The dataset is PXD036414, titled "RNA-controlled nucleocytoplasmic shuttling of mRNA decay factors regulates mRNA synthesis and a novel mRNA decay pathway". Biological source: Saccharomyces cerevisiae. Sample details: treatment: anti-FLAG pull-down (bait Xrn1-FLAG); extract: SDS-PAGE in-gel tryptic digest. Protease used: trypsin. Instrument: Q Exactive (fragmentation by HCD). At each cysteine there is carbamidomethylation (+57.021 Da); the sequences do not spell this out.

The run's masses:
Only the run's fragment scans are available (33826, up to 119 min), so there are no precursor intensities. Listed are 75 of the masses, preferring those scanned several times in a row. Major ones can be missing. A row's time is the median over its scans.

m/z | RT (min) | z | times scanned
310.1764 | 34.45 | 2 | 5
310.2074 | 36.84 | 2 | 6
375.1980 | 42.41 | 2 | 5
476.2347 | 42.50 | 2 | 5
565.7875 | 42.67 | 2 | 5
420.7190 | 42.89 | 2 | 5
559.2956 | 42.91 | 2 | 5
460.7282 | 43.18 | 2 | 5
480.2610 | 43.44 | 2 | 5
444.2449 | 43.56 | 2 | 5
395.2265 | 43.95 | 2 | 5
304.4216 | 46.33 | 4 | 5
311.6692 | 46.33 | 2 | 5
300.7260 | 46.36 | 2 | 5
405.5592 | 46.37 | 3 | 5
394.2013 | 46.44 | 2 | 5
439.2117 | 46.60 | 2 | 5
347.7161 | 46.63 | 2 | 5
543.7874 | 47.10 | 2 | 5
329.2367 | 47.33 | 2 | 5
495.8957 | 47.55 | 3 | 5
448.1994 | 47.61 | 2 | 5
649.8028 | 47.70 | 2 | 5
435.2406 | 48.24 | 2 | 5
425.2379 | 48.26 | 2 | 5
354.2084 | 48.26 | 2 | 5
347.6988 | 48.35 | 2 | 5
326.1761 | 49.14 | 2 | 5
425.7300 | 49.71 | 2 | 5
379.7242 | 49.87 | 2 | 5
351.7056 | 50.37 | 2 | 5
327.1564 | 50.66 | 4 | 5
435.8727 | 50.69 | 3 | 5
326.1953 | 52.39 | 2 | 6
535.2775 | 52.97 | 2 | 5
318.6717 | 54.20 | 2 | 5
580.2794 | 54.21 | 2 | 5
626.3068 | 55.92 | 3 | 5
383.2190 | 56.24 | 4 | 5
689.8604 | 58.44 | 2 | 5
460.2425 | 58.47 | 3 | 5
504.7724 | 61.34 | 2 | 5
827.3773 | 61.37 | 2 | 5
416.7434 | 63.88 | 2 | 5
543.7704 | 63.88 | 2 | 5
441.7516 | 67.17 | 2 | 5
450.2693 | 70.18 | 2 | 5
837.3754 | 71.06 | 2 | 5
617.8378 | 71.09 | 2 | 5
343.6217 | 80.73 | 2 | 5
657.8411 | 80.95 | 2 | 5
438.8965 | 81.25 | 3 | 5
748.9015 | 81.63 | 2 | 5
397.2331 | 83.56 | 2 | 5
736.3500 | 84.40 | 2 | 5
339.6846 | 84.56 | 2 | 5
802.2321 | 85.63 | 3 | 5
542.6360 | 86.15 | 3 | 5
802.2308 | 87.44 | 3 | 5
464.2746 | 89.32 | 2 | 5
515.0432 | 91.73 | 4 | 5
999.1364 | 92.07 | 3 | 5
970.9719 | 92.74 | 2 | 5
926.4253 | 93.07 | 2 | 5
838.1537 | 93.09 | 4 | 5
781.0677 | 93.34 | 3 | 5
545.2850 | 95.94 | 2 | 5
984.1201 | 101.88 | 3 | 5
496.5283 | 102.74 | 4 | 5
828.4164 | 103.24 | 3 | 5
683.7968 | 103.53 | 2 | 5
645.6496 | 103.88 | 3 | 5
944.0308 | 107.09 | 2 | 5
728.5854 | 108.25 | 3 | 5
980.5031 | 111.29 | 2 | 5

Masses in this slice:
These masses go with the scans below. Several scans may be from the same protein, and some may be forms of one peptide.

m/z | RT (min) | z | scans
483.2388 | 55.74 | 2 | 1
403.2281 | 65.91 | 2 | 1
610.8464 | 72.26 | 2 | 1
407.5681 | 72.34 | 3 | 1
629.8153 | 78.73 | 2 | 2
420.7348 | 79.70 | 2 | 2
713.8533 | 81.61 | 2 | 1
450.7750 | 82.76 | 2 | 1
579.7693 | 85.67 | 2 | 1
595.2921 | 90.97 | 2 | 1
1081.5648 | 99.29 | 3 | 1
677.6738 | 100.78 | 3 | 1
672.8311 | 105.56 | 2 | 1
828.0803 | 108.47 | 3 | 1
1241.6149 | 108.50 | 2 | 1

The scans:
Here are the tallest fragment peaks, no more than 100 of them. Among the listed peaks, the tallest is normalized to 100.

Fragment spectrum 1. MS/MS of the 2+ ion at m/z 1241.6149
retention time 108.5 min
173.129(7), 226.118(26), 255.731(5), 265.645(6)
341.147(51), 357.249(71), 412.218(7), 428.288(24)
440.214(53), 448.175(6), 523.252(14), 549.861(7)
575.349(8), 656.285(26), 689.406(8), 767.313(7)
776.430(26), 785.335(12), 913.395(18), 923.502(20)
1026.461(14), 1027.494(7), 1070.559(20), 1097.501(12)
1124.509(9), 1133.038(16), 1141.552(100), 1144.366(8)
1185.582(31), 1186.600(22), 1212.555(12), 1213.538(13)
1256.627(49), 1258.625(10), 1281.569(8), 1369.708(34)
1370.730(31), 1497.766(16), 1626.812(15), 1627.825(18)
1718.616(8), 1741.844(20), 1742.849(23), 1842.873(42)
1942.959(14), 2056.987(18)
Match: SIPQDVTDEQLADFFSNFAPIK
How sure: 0.99
Alternatives: none
Assigned peaks:
a(2)	173.13
int(PQ)	226.12
int(PQD)	341.15
y(3)	357.25
y(4)	428.29
int(PQDV)	440.21
b(5)-18	523.25
y(5)	575.35
int(PQDVTD)	656.29
y(6)	689.41
y(7)	776.43
y(8)	923.50
y(9)	1070.56
y(20)-17^2	1133.04
y(20)^2	1141.55
y(10)	1185.58
y(11)	1256.63
y(12)	1369.71
y(13)	1497.77
y(14)	1626.81
y(14)+i	1627.83
y(15)	1741.84
y(15)+i	1742.85
y(16)	1842.87
y(18)	2056.99

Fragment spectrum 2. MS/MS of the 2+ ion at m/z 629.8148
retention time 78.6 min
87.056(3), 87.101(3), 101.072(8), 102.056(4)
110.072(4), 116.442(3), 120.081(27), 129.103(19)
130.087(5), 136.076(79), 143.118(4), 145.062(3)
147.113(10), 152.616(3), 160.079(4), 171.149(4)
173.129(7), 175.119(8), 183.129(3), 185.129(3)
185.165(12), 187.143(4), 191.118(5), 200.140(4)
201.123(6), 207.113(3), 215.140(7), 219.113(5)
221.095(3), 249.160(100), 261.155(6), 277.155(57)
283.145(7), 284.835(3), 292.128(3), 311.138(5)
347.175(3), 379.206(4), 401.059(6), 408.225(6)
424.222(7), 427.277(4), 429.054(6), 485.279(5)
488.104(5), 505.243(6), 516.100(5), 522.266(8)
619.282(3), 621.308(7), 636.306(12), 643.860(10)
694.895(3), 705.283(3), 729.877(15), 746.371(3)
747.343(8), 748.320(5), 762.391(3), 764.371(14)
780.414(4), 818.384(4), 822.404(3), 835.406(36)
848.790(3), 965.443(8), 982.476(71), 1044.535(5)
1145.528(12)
Match: IYFAQNNFNK
How sure: 0.99
Alternatives: none
Assigned peaks:
imm N	87.06
imm Q	101.07
imm F	120.08
y(1)-18	129.10
y(1)-17	130.09
imm Y	136.08
y(1)	147.11
int(FA-28)	191.12
int(FA)	219.11
a(2)	249.16
y(2)	261.16
b(2)	277.16
int(YF-28)	283.15
int(YF)	311.14
y(3)	408.23
b(3)	424.22
y(4)-17	505.24
y(4)	522.27
y(5)-17	619.28
precursor-17^2	621.31
y(5)	636.31
y(6)-17	747.34
y(6)	764.37
y(7)-17	818.38
y(7)	835.41
y(8)-17	965.44
y(8)	982.48
y(9)	1145.53

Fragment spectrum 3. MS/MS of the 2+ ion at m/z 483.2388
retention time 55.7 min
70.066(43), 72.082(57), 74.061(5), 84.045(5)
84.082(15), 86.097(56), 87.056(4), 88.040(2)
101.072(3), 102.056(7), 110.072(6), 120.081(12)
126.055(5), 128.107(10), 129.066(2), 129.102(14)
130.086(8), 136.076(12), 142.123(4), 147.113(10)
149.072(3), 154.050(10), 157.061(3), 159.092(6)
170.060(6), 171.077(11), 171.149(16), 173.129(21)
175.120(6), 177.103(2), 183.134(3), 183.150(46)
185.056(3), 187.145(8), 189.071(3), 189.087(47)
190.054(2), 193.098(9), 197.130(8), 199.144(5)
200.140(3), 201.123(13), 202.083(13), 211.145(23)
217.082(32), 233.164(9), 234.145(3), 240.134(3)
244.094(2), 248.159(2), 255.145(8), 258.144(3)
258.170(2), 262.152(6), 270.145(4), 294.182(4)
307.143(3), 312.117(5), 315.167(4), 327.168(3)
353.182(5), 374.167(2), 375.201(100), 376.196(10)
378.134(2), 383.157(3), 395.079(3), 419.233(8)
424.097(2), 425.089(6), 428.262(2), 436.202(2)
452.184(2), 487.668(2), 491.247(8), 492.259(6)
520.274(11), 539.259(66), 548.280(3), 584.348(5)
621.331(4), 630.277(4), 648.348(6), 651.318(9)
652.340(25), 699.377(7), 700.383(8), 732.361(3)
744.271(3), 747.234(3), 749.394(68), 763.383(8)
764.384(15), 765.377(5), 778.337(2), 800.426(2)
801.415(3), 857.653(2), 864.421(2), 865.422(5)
Match: SNLMSQASK
How sure: 0.90
Alternatives: none
Assigned peaks:
imm Q-17	84.05
imm K-17	84.08
imm L/I	86.10
imm N	87.06
imm Q	101.07
y(1)-18	129.10
y(1)-17	130.09
y(1)	147.11
b(2)-17	185.06
b(2)	202.08
y(2)	234.15
b(3)	315.17
y(5)	520.27
y(6)	651.32

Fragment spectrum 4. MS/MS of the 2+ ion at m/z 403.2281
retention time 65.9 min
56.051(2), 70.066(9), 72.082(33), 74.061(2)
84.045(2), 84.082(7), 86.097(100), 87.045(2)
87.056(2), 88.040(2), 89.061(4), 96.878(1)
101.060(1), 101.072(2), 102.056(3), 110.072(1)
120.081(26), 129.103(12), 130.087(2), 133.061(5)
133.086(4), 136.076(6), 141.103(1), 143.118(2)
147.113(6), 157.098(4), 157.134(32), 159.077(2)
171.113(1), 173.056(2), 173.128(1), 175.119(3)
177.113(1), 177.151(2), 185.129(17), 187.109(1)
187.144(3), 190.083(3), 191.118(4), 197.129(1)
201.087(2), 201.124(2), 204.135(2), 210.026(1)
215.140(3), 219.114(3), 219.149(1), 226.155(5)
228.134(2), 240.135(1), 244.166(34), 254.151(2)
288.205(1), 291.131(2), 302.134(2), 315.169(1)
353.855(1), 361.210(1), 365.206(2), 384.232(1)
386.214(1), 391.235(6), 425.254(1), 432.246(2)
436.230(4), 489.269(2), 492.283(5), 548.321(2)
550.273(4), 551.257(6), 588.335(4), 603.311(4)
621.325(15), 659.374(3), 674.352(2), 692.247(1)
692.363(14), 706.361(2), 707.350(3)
Match: LAETFPK
How sure: 0.99
Alternatives: none
Assigned peaks:
imm P	70.07
imm T	74.06
imm E-18	84.05
imm K-17	84.08
imm L/I	86.10
imm E	102.06
imm F	120.08
y(1)-18	129.10
y(1)-17	130.09
y(1)	147.11
a(2)	157.13
b(2)	185.13
int(AE)	201.09
y(2)-18	226.16
y(2)	244.17
int(AET)	302.13
y(3)	391.24
y(4)	492.28
y(5)-18	603.31
y(5)	621.33
y(6)-18	674.35
y(6)	692.36

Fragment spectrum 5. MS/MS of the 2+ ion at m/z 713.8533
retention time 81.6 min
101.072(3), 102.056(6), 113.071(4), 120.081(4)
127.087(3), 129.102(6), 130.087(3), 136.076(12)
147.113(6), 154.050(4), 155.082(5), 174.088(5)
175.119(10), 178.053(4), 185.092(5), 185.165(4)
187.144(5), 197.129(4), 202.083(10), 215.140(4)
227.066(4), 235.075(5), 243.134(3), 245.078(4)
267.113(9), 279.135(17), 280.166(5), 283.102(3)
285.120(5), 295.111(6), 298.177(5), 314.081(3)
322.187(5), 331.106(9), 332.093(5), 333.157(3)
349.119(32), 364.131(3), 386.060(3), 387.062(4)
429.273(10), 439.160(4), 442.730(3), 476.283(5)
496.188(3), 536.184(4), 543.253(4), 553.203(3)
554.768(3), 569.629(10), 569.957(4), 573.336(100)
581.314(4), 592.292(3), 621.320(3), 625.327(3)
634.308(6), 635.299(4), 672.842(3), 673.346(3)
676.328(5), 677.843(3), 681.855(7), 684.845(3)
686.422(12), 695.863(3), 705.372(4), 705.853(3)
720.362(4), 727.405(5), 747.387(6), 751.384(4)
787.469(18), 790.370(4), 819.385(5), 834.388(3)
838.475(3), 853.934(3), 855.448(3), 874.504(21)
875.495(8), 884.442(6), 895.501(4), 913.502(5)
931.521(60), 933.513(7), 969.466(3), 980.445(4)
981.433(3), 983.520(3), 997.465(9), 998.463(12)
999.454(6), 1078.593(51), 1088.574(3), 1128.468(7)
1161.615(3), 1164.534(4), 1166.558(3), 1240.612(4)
Match: NSM(ox)FGSTIPSTLR
How sure: 0.99
Alternatives: none
Assigned peaks:
imm F	120.08
a(2)	174.09
y(1)	175.12
int(PS)	185.09
int(TI-28)	187.14
int(TI-18)	197.13
b(2)	202.08
int(TI)	215.14
int(SM(ox))	235.08
int(IPS-18)	280.17
b(3)-64	285.12
int(M(ox)F)	295.11
int(IPS)	298.18
b(3)-18	331.11
b(3)-17	332.09
b(3)	349.12
y(4)	476.28
b(4)	496.19
b(5)-17	536.18
b(5)	553.20
y(5)	573.34
precursor-64^2	681.86
y(6)	686.42
y(7)	787.47
b(8)-64	790.37
y(8)	874.50
y(9)	931.52
y(10)	1078.59

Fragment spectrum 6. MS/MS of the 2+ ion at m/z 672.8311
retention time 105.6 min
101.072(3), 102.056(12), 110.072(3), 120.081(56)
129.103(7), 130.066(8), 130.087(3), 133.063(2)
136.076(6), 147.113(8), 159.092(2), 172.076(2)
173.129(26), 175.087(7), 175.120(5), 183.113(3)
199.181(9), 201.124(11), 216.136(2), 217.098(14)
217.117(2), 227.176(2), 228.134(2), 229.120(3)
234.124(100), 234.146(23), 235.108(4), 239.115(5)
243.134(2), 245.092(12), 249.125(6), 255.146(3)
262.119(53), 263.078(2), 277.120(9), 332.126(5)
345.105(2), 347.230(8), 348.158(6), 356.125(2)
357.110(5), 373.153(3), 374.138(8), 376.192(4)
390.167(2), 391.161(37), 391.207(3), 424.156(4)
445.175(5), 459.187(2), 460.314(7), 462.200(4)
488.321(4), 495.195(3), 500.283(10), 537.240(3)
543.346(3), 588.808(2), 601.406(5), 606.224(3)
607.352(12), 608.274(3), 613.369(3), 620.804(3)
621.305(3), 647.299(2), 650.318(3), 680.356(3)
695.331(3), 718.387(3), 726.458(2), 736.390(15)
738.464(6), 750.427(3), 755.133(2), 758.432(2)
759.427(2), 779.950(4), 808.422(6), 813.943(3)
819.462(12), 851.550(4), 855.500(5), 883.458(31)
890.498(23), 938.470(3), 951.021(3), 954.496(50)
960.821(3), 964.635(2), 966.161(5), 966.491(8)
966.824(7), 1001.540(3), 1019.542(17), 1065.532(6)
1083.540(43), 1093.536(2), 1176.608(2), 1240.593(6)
Match: NFEAFEM(ox)LLSK
How sure: 0.99
Alternatives: none
Assigned peaks:
imm E	102.06
imm F	120.08
y(1)-18	129.10
y(1)-17	130.09
y(1)	147.11
int(LS-28)	173.13
int(LS-18)	183.11
int(LL-28)	199.18
int(LS)	201.12
y(2)-18	216.14
y(2)-17	217.12
int(LL)	227.18
a(2)	234.12
y(2)	234.15
b(2)-17	245.09
int(FE-28)	249.13
b(2)	262.12
int(FE)	277.12
y(3)	347.23
int(FEA)	348.16
b(3)-18	373.15
b(3)-17	374.14
int(EM(ox)L)	390.17
b(3)	391.16
int(FEM(ox))	424.16
b(4)-17	445.18
y(4)	460.31
b(4)	462.20
int(AFEM(ox))	495.20
int(FEM(ox)L)	537.24
y(5)	607.35
y(6)-18	718.39
y(6)	736.39
y(7)-64	819.46
y(7)	883.46
y(8)-64	890.50
y(8)	954.50
y(9)-64	1019.54
y(9)-18	1065.53
y(9)	1083.54

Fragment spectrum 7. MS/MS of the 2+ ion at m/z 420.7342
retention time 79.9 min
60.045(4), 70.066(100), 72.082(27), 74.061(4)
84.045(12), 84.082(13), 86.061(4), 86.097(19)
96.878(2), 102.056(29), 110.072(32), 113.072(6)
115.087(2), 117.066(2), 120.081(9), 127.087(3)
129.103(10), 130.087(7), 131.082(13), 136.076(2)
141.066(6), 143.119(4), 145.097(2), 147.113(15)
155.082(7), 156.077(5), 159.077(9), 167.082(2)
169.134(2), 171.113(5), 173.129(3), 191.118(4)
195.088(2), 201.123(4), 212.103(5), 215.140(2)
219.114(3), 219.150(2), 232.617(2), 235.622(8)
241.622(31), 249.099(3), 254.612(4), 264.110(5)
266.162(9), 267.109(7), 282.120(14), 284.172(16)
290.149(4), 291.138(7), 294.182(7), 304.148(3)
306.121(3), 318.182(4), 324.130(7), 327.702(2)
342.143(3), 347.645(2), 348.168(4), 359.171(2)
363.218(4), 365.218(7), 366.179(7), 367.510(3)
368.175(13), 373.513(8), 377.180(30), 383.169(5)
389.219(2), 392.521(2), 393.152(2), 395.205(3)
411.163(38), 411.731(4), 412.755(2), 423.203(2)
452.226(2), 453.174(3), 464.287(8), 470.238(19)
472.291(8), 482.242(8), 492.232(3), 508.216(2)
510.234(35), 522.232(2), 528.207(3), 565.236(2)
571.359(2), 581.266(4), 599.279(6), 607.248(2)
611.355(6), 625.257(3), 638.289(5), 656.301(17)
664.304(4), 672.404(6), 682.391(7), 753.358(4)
Match: GTAFVAFK
How sure: 0.99
Alternatives: none
Assigned peaks:
imm V	72.08
imm T	74.06
imm K-17	84.08
imm F	120.08
y(1)-18	129.10
y(1)-17	130.09
a(2)	131.08
b(2)-18	141.07
y(1)	147.11
b(2)	159.08
b(3)-18	212.10
y(2)	294.18
b(4)-18	359.17
y(3)	365.22
b(4)	377.18
precursor-18^2	411.73
y(4)	464.29
y(5)	611.36
y(6)	682.39

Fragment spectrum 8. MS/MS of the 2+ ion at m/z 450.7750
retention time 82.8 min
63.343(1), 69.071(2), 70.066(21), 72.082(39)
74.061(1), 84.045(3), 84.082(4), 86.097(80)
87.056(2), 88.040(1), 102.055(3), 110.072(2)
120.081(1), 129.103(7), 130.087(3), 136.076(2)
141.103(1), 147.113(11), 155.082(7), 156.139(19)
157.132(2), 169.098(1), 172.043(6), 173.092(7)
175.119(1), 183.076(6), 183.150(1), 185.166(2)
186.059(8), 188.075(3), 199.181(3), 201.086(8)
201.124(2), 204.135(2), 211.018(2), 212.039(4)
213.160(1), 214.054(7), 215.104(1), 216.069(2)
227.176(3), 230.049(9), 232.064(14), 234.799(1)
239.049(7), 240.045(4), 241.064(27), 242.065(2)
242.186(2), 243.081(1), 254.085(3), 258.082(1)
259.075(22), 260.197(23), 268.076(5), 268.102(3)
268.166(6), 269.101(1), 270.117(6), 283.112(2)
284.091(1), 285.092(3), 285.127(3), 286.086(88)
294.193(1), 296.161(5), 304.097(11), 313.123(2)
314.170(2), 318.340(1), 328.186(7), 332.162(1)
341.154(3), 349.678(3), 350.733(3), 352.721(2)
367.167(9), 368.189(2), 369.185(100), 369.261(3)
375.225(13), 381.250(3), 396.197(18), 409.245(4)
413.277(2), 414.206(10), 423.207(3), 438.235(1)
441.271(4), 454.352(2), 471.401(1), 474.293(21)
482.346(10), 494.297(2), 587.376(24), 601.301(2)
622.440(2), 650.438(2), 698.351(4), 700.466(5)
Match: EAILVDIK
How sure: 0.99
Alternatives: none
Assigned peaks:
imm V	72.08
imm E-18	84.05
imm K-17	84.08
imm L/I	86.10
imm D	88.04
a(1)	102.06
y(1)-18	129.10
y(1)-17	130.09
y(1)	147.11
a(2)	173.09
b(2)-18	183.08
b(2)	201.09
y(2)-18	242.19
y(2)	260.20
y(5)^2	294.19
b(3)-18	296.16
b(3)	314.17
int(LVD)	328.19
y(6)^2	350.73
y(3)	375.23
b(4)-18	409.25
int(ILVD)	441.27
y(4)	474.29
y(5)	587.38
y(6)	700.47

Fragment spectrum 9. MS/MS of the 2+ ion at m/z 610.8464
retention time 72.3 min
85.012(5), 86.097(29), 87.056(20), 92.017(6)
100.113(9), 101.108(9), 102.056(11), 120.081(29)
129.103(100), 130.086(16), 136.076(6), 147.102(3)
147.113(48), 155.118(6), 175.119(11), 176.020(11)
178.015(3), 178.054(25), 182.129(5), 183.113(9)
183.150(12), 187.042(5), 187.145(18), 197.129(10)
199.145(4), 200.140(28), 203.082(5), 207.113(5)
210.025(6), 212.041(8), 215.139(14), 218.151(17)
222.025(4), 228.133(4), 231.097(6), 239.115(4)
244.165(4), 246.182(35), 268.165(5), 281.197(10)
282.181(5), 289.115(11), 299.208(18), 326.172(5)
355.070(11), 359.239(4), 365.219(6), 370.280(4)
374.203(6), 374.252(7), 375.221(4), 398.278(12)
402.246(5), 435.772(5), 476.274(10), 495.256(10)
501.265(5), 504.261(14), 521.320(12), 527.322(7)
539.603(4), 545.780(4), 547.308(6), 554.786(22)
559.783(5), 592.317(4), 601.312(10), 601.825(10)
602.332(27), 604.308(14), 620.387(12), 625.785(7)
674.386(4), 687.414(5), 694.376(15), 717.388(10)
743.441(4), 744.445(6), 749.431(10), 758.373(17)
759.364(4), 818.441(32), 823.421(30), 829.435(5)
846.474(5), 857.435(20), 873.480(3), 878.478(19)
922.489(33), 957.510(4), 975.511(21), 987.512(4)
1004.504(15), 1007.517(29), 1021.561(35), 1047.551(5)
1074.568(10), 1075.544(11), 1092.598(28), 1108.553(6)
Match: KAVVEFATEVK
How sure: 0.99
Alternatives: none
Assigned peaks:
a(1)	101.11
imm E	102.06
imm F	120.08
y(1)-18	129.10
y(1)-17	130.09
y(1)	147.11
b(2)-18	182.13
b(2)-17	183.11
b(2)	200.14
y(2)	246.18
b(3)-18	281.20
b(3)-17	282.18
b(3)	299.21
a(4)	370.28
y(3)	375.22
b(4)	398.28
y(4)	476.27
b(5)	527.32
y(5)	547.31
precursor-17^2	602.33
b(6)	674.39
y(6)	694.38
y(7)	823.42
b(8)-17	829.44
b(8)	846.47
y(8)	922.49
b(9)-18	957.51
b(9)	975.51
y(9)	1021.56
b(10)	1074.57
y(10)	1092.60
Probable second peptide in the scan: RLTEEEVFAK (2+), giving y(2) 218.15, y(3) 365.22, b(6) 758.37, b(7) 857.44, b(8) 1004.50, b(9) 1075.54

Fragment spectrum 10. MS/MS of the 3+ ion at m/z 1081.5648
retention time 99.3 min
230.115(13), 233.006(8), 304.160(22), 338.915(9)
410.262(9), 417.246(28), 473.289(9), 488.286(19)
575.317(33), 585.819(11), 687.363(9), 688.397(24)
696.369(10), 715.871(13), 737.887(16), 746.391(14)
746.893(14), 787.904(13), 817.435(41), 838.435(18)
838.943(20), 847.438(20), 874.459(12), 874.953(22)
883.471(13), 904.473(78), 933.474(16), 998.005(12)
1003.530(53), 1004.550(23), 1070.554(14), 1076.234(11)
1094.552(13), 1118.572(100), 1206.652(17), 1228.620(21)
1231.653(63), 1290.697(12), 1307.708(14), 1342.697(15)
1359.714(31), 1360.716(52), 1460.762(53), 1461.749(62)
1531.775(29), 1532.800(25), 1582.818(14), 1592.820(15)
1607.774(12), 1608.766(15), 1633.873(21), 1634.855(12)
Match: LGHNGPLTTTTLTTTTTATQLDVSELSAIER
How sure: 0.99
Alternatives: none
Assigned peaks:
int(TQ)	230.12
y(2)	304.16
y(3)	417.25
y(4)	488.29
y(5)	575.32
y(6)	688.40
b(14)-17^2	696.37
b(15)-18^2	746.39
b(15)-17^2	746.89
y(7)	817.44
b(17)-18^2	847.44
y(8)	904.47
b(19)-18^2	933.47
b(20)-17^2	998.01
y(9)	1003.53
y(10)	1118.57
b(12)	1206.65
y(11)	1231.65
b(13)	1307.71
y(12)-17	1342.70
y(12)	1359.71
y(13)	1460.76
b(29)-17^2	1461.75
y(14)	1531.78
b(16)-18	1592.82

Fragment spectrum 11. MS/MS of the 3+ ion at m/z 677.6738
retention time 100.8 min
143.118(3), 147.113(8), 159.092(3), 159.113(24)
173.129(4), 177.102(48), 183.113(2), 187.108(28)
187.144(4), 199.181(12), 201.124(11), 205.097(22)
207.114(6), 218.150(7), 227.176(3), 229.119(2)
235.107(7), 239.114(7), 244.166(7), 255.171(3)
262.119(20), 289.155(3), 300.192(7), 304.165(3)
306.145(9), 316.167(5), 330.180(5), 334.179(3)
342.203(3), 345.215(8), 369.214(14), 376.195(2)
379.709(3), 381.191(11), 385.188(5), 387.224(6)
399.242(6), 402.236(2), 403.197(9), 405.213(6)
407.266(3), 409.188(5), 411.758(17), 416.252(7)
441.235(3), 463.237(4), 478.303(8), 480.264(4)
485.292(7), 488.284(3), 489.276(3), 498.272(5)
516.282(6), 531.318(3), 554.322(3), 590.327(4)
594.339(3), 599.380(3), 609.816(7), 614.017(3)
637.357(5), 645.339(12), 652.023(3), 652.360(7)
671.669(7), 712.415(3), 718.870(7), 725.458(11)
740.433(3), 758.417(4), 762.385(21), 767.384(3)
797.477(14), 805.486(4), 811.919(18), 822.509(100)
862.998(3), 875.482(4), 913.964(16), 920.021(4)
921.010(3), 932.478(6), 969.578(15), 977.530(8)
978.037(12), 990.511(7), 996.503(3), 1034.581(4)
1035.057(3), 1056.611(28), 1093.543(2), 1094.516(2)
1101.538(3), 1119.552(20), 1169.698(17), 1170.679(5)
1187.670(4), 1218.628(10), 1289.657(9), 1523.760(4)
Match: GFGFVSFAVEDDTKEALAK
How sure: 0.99
Alternatives: none
Assigned peaks:
y(1)	147.11
a(2)	177.10
y(2)-17	201.12
b(2)	205.10
y(2)	218.15
b(3)	262.12
int(GFV)	304.17
int(SFA)	306.15
int(FVS-18)	316.17
int(FVS)	334.18
a(4)	381.19
int(VSFA)	405.21
b(4)	409.19
y(5)	531.32
y(11)^2	609.82
y(12)^2	645.34
precursor-18^3	671.67
y(13)^2	718.87
y(14)^2	762.39
y(15)^2	811.92
y(8)	875.48
y(17)^2	913.96
y(9)	990.51
y(10)-18	1101.54
y(10)	1119.55
y(11)	1218.63
y(12)	1289.66
y(14)	1523.76

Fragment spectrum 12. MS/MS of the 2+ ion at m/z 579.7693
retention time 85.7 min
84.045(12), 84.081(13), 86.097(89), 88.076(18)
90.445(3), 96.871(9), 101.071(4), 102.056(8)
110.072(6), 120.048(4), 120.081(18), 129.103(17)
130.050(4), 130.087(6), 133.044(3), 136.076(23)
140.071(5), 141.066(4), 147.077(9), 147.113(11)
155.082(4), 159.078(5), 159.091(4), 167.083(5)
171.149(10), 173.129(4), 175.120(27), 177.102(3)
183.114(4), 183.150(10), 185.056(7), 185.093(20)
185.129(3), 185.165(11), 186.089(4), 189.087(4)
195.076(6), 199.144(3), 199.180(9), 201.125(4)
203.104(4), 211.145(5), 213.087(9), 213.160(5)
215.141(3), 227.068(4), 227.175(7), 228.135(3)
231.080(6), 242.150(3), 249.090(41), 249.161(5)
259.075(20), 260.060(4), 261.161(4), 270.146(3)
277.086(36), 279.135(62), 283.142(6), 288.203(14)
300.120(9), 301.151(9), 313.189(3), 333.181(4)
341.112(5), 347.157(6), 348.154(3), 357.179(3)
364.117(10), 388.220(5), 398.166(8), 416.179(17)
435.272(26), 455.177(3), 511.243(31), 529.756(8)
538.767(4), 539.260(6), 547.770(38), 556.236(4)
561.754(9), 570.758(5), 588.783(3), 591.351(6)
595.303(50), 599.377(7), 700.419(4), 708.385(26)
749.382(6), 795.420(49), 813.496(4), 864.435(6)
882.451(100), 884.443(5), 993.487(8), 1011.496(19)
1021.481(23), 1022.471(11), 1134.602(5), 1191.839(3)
Match: M(ox)ESSLCFLR
How sure: 0.99
Alternatives: none
Assigned peaks:
imm E-18	84.05
imm L/I	86.10
imm E	102.06
a(1)	120.05
imm F	120.08
imm C(cam)	133.04
int(SL-28)	173.13
y(1)	175.12
int(SL-18)	183.11
int(SL)	201.13
b(2)-64	213.09
a(2)	249.09
b(2)-18	259.08
int(FL)	261.16
b(2)	277.09
y(2)	288.20
b(3)-64	300.12
b(3)	364.12
y(3)	435.27
precursor-64^2	547.77
precursor-18^2	570.76
y(4)	595.30
y(5)	708.39
y(6)	795.42
y(7)-18	864.44
y(7)	882.45
y(8)-18	993.49
y(8)	1011.50

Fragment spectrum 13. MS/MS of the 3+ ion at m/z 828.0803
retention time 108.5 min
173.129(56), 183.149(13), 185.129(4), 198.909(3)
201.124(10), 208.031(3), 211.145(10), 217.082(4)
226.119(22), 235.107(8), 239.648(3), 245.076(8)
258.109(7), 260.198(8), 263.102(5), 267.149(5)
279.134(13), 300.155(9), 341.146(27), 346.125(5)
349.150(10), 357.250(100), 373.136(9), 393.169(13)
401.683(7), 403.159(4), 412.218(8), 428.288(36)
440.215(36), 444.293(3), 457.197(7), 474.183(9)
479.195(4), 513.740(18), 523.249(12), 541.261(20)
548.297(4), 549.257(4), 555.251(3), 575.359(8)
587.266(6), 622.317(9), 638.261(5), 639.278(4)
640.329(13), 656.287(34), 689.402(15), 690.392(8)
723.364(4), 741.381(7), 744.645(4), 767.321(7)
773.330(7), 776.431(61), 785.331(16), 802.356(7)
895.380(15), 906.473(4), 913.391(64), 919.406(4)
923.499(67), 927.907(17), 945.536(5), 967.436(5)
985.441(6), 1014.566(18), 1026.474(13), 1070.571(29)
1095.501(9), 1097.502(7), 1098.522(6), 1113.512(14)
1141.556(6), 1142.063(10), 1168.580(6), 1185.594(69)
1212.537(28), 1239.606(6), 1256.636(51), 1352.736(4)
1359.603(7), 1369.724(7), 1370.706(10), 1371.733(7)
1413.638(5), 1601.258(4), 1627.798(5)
The same neutral mass as scan 1, at another charge and at about the same time. Recurring here: that scan's y(6), y(7), y(8), y(9), y(10), y(11), y(12) and y(20)^2.
Match: SIPQDVTDEQLADFFSNFAPIK
How sure: 0.99
Alternatives: none
Assigned peaks:
a(2)	173.13
int(IP-28)	183.15
int(LA)	185.13
b(2)	201.12
int(IP)	211.15
int(TD)	217.08
int(PQ)	226.12
int(FS)	235.11
int(DE)	245.08
int(EQ)	258.11
y(2)	260.20
int(DF)	263.10
int(LAD)	300.16
int(PQD)	341.15
int(TDE)	346.13
int(FSN)	349.15
y(3)	357.25
int(DEQ)	373.14
y(4)	428.29
int(PQDV)	440.22
int(TDEQ)	474.18
b(5)-18	523.25
b(5)	541.26
y(5)	575.36
b(6)-18	622.32
b(6)	640.33
int(PQDVTD)	656.29
y(6)	689.40
b(7)-18	723.36
b(7)	741.38
y(7)	776.43
y(8)-17	906.47
y(8)	923.50
b(9)-18	967.44
b(9)	985.44
y(9)	1070.57
b(10)-18	1095.50
b(10)	1113.51
y(20)^2	1141.56
y(20)^2+i	1142.06
y(10)-17	1168.58
y(10)	1185.59
y(11)-17	1239.61
y(11)	1256.64
y(12)	1369.72

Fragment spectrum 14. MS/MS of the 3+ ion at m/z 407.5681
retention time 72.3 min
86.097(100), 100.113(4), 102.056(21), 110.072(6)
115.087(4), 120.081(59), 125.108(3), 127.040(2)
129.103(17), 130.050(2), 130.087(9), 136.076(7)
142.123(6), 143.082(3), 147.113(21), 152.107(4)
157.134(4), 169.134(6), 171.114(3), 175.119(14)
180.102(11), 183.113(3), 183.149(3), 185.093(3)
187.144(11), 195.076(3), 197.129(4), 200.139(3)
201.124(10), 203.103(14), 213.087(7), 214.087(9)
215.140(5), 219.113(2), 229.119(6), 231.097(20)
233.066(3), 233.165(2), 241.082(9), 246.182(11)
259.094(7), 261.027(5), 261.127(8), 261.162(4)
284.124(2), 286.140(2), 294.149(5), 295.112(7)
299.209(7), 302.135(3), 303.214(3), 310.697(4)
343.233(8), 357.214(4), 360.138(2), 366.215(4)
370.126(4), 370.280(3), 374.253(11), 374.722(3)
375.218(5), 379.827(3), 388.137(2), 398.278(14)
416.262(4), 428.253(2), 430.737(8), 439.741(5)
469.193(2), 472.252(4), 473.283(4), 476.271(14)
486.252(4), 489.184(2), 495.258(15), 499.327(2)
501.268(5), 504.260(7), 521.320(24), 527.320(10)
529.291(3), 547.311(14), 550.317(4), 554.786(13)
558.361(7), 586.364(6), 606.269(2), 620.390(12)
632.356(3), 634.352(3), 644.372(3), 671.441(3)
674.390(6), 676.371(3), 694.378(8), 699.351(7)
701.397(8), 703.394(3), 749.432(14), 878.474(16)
The same neutral mass as scan 9, at another charge and at about the same time. Shared peaks include scan 9's b(4), b(5), b(6), y(1), y(2), y(4), y(5) and y(6).
Match: KAVVEFATEVK
How sure: 0.99
Alternatives: none
Assigned peaks:
imm E	102.06
imm F	120.08
y(1)-18	129.10
y(1)-17	130.09
y(1)	147.11
b(2)-17	183.11
b(2)	200.14
y(2)	246.18
int(ATE-18)	284.12
b(3)	299.21
int(ATE)	302.14
y(3)-18	357.21
a(4)	370.28
b(4)	398.28
y(4)	476.27
a(5)	499.33
b(5)	527.32
y(5)	547.31
b(6)	674.39
y(6)-18	676.37
y(6)	694.38

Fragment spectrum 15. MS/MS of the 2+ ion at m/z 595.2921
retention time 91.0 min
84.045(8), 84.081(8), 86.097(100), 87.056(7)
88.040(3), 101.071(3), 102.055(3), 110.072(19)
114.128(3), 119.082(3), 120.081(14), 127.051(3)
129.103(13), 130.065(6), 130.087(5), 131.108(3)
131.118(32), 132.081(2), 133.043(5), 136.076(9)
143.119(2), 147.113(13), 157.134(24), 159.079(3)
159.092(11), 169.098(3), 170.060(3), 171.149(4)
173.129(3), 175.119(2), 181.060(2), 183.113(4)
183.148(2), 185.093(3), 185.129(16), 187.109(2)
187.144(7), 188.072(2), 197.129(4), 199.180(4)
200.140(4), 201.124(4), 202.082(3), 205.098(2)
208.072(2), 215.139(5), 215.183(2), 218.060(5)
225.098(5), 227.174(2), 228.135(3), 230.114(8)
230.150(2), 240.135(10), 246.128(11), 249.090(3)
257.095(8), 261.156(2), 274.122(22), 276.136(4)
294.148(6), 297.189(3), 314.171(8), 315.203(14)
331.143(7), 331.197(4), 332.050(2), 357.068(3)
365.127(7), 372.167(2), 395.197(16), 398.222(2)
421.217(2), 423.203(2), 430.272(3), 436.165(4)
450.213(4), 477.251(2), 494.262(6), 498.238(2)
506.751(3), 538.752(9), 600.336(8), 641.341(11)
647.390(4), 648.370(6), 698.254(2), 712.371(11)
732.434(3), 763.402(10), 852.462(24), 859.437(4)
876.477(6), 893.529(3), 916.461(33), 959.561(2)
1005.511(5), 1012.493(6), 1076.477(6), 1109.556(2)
Match: LCGFAFVTM(ox)K
How sure: 0.99
Alternatives: none
Assigned peaks:
imm K-17	84.08
imm L/I	86.10
imm F	120.08
y(1)-18	129.10
y(1)-17	130.09
imm C(cam)	133.04
y(1)	147.11
y(2)-64	230.15
a(2)	246.13
b(2)	274.12
y(2)-18	276.14
y(2)	294.15
b(3)	331.14
y(3)-64	331.20
int(CGF)	365.13
y(3)	395.20
y(7)-18^2	421.22
int(GFAF)	423.20
int(CGFA)	436.17
y(4)	494.26
y(9)-64^2	506.75
y(9)^2	538.75
y(6)-64	648.37
y(6)	712.37
y(8)-64	852.46
y(7)	859.44
y(8)	916.46
y(9)-64	1012.49

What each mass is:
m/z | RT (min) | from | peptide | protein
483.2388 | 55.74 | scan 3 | SNLMSQASK | CDC16
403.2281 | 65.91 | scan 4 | LAETFPK | CDC16 (or a close relative)
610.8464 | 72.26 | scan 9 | KAVVEFATEVK | NOP4
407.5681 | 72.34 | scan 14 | KAVVEFATEVK | NOP4
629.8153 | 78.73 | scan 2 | IYFAQNNFNK | CDC16
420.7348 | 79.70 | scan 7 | GTAFVAFK | NOP4
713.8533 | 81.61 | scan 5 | NSM(ox)FGSTIPSTLR | CDC16
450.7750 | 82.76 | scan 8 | EAILVDIK | CDC16
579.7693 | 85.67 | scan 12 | M(ox)ESSLCFLR | CDC16
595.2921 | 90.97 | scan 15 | LCGFAFVTM(ox)K | NOP4
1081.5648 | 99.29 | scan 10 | LGHNGPLTTTTLTTTTTATQLDVSELSAIER | CDC16
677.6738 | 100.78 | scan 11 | GFGFVSFAVEDDTKEALAK | NOP4
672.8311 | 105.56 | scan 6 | NFEAFEM(ox)LLSK | CDC16
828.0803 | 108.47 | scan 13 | SIPQDVTDEQLADFFSNFAPIK | NOP4
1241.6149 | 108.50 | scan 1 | SIPQDVTDEQLADFFSNFAPIK | NOP4

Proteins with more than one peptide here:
- Scans 1, 7, 9, 11, 13, 14 and 15: 5 peptides of Nucleolar protein 4 (NOP4, P37838). These scans cover residues 32-53, 67-85, 187-196, 332-339 and 484-494 of its 685 residues.
- Scans 2, 3, 4, 5, 6, 8, 10 and 12: 8 peptides of Anaphase-promoting complex subunit CDC16 (CDC16, P09798). These scans cover residues 147-159, 202-232, 357-365, 368-377, 384-402, 523-529 and 770-778 of its 840 residues. 1 of the peptides could also come from a close relative.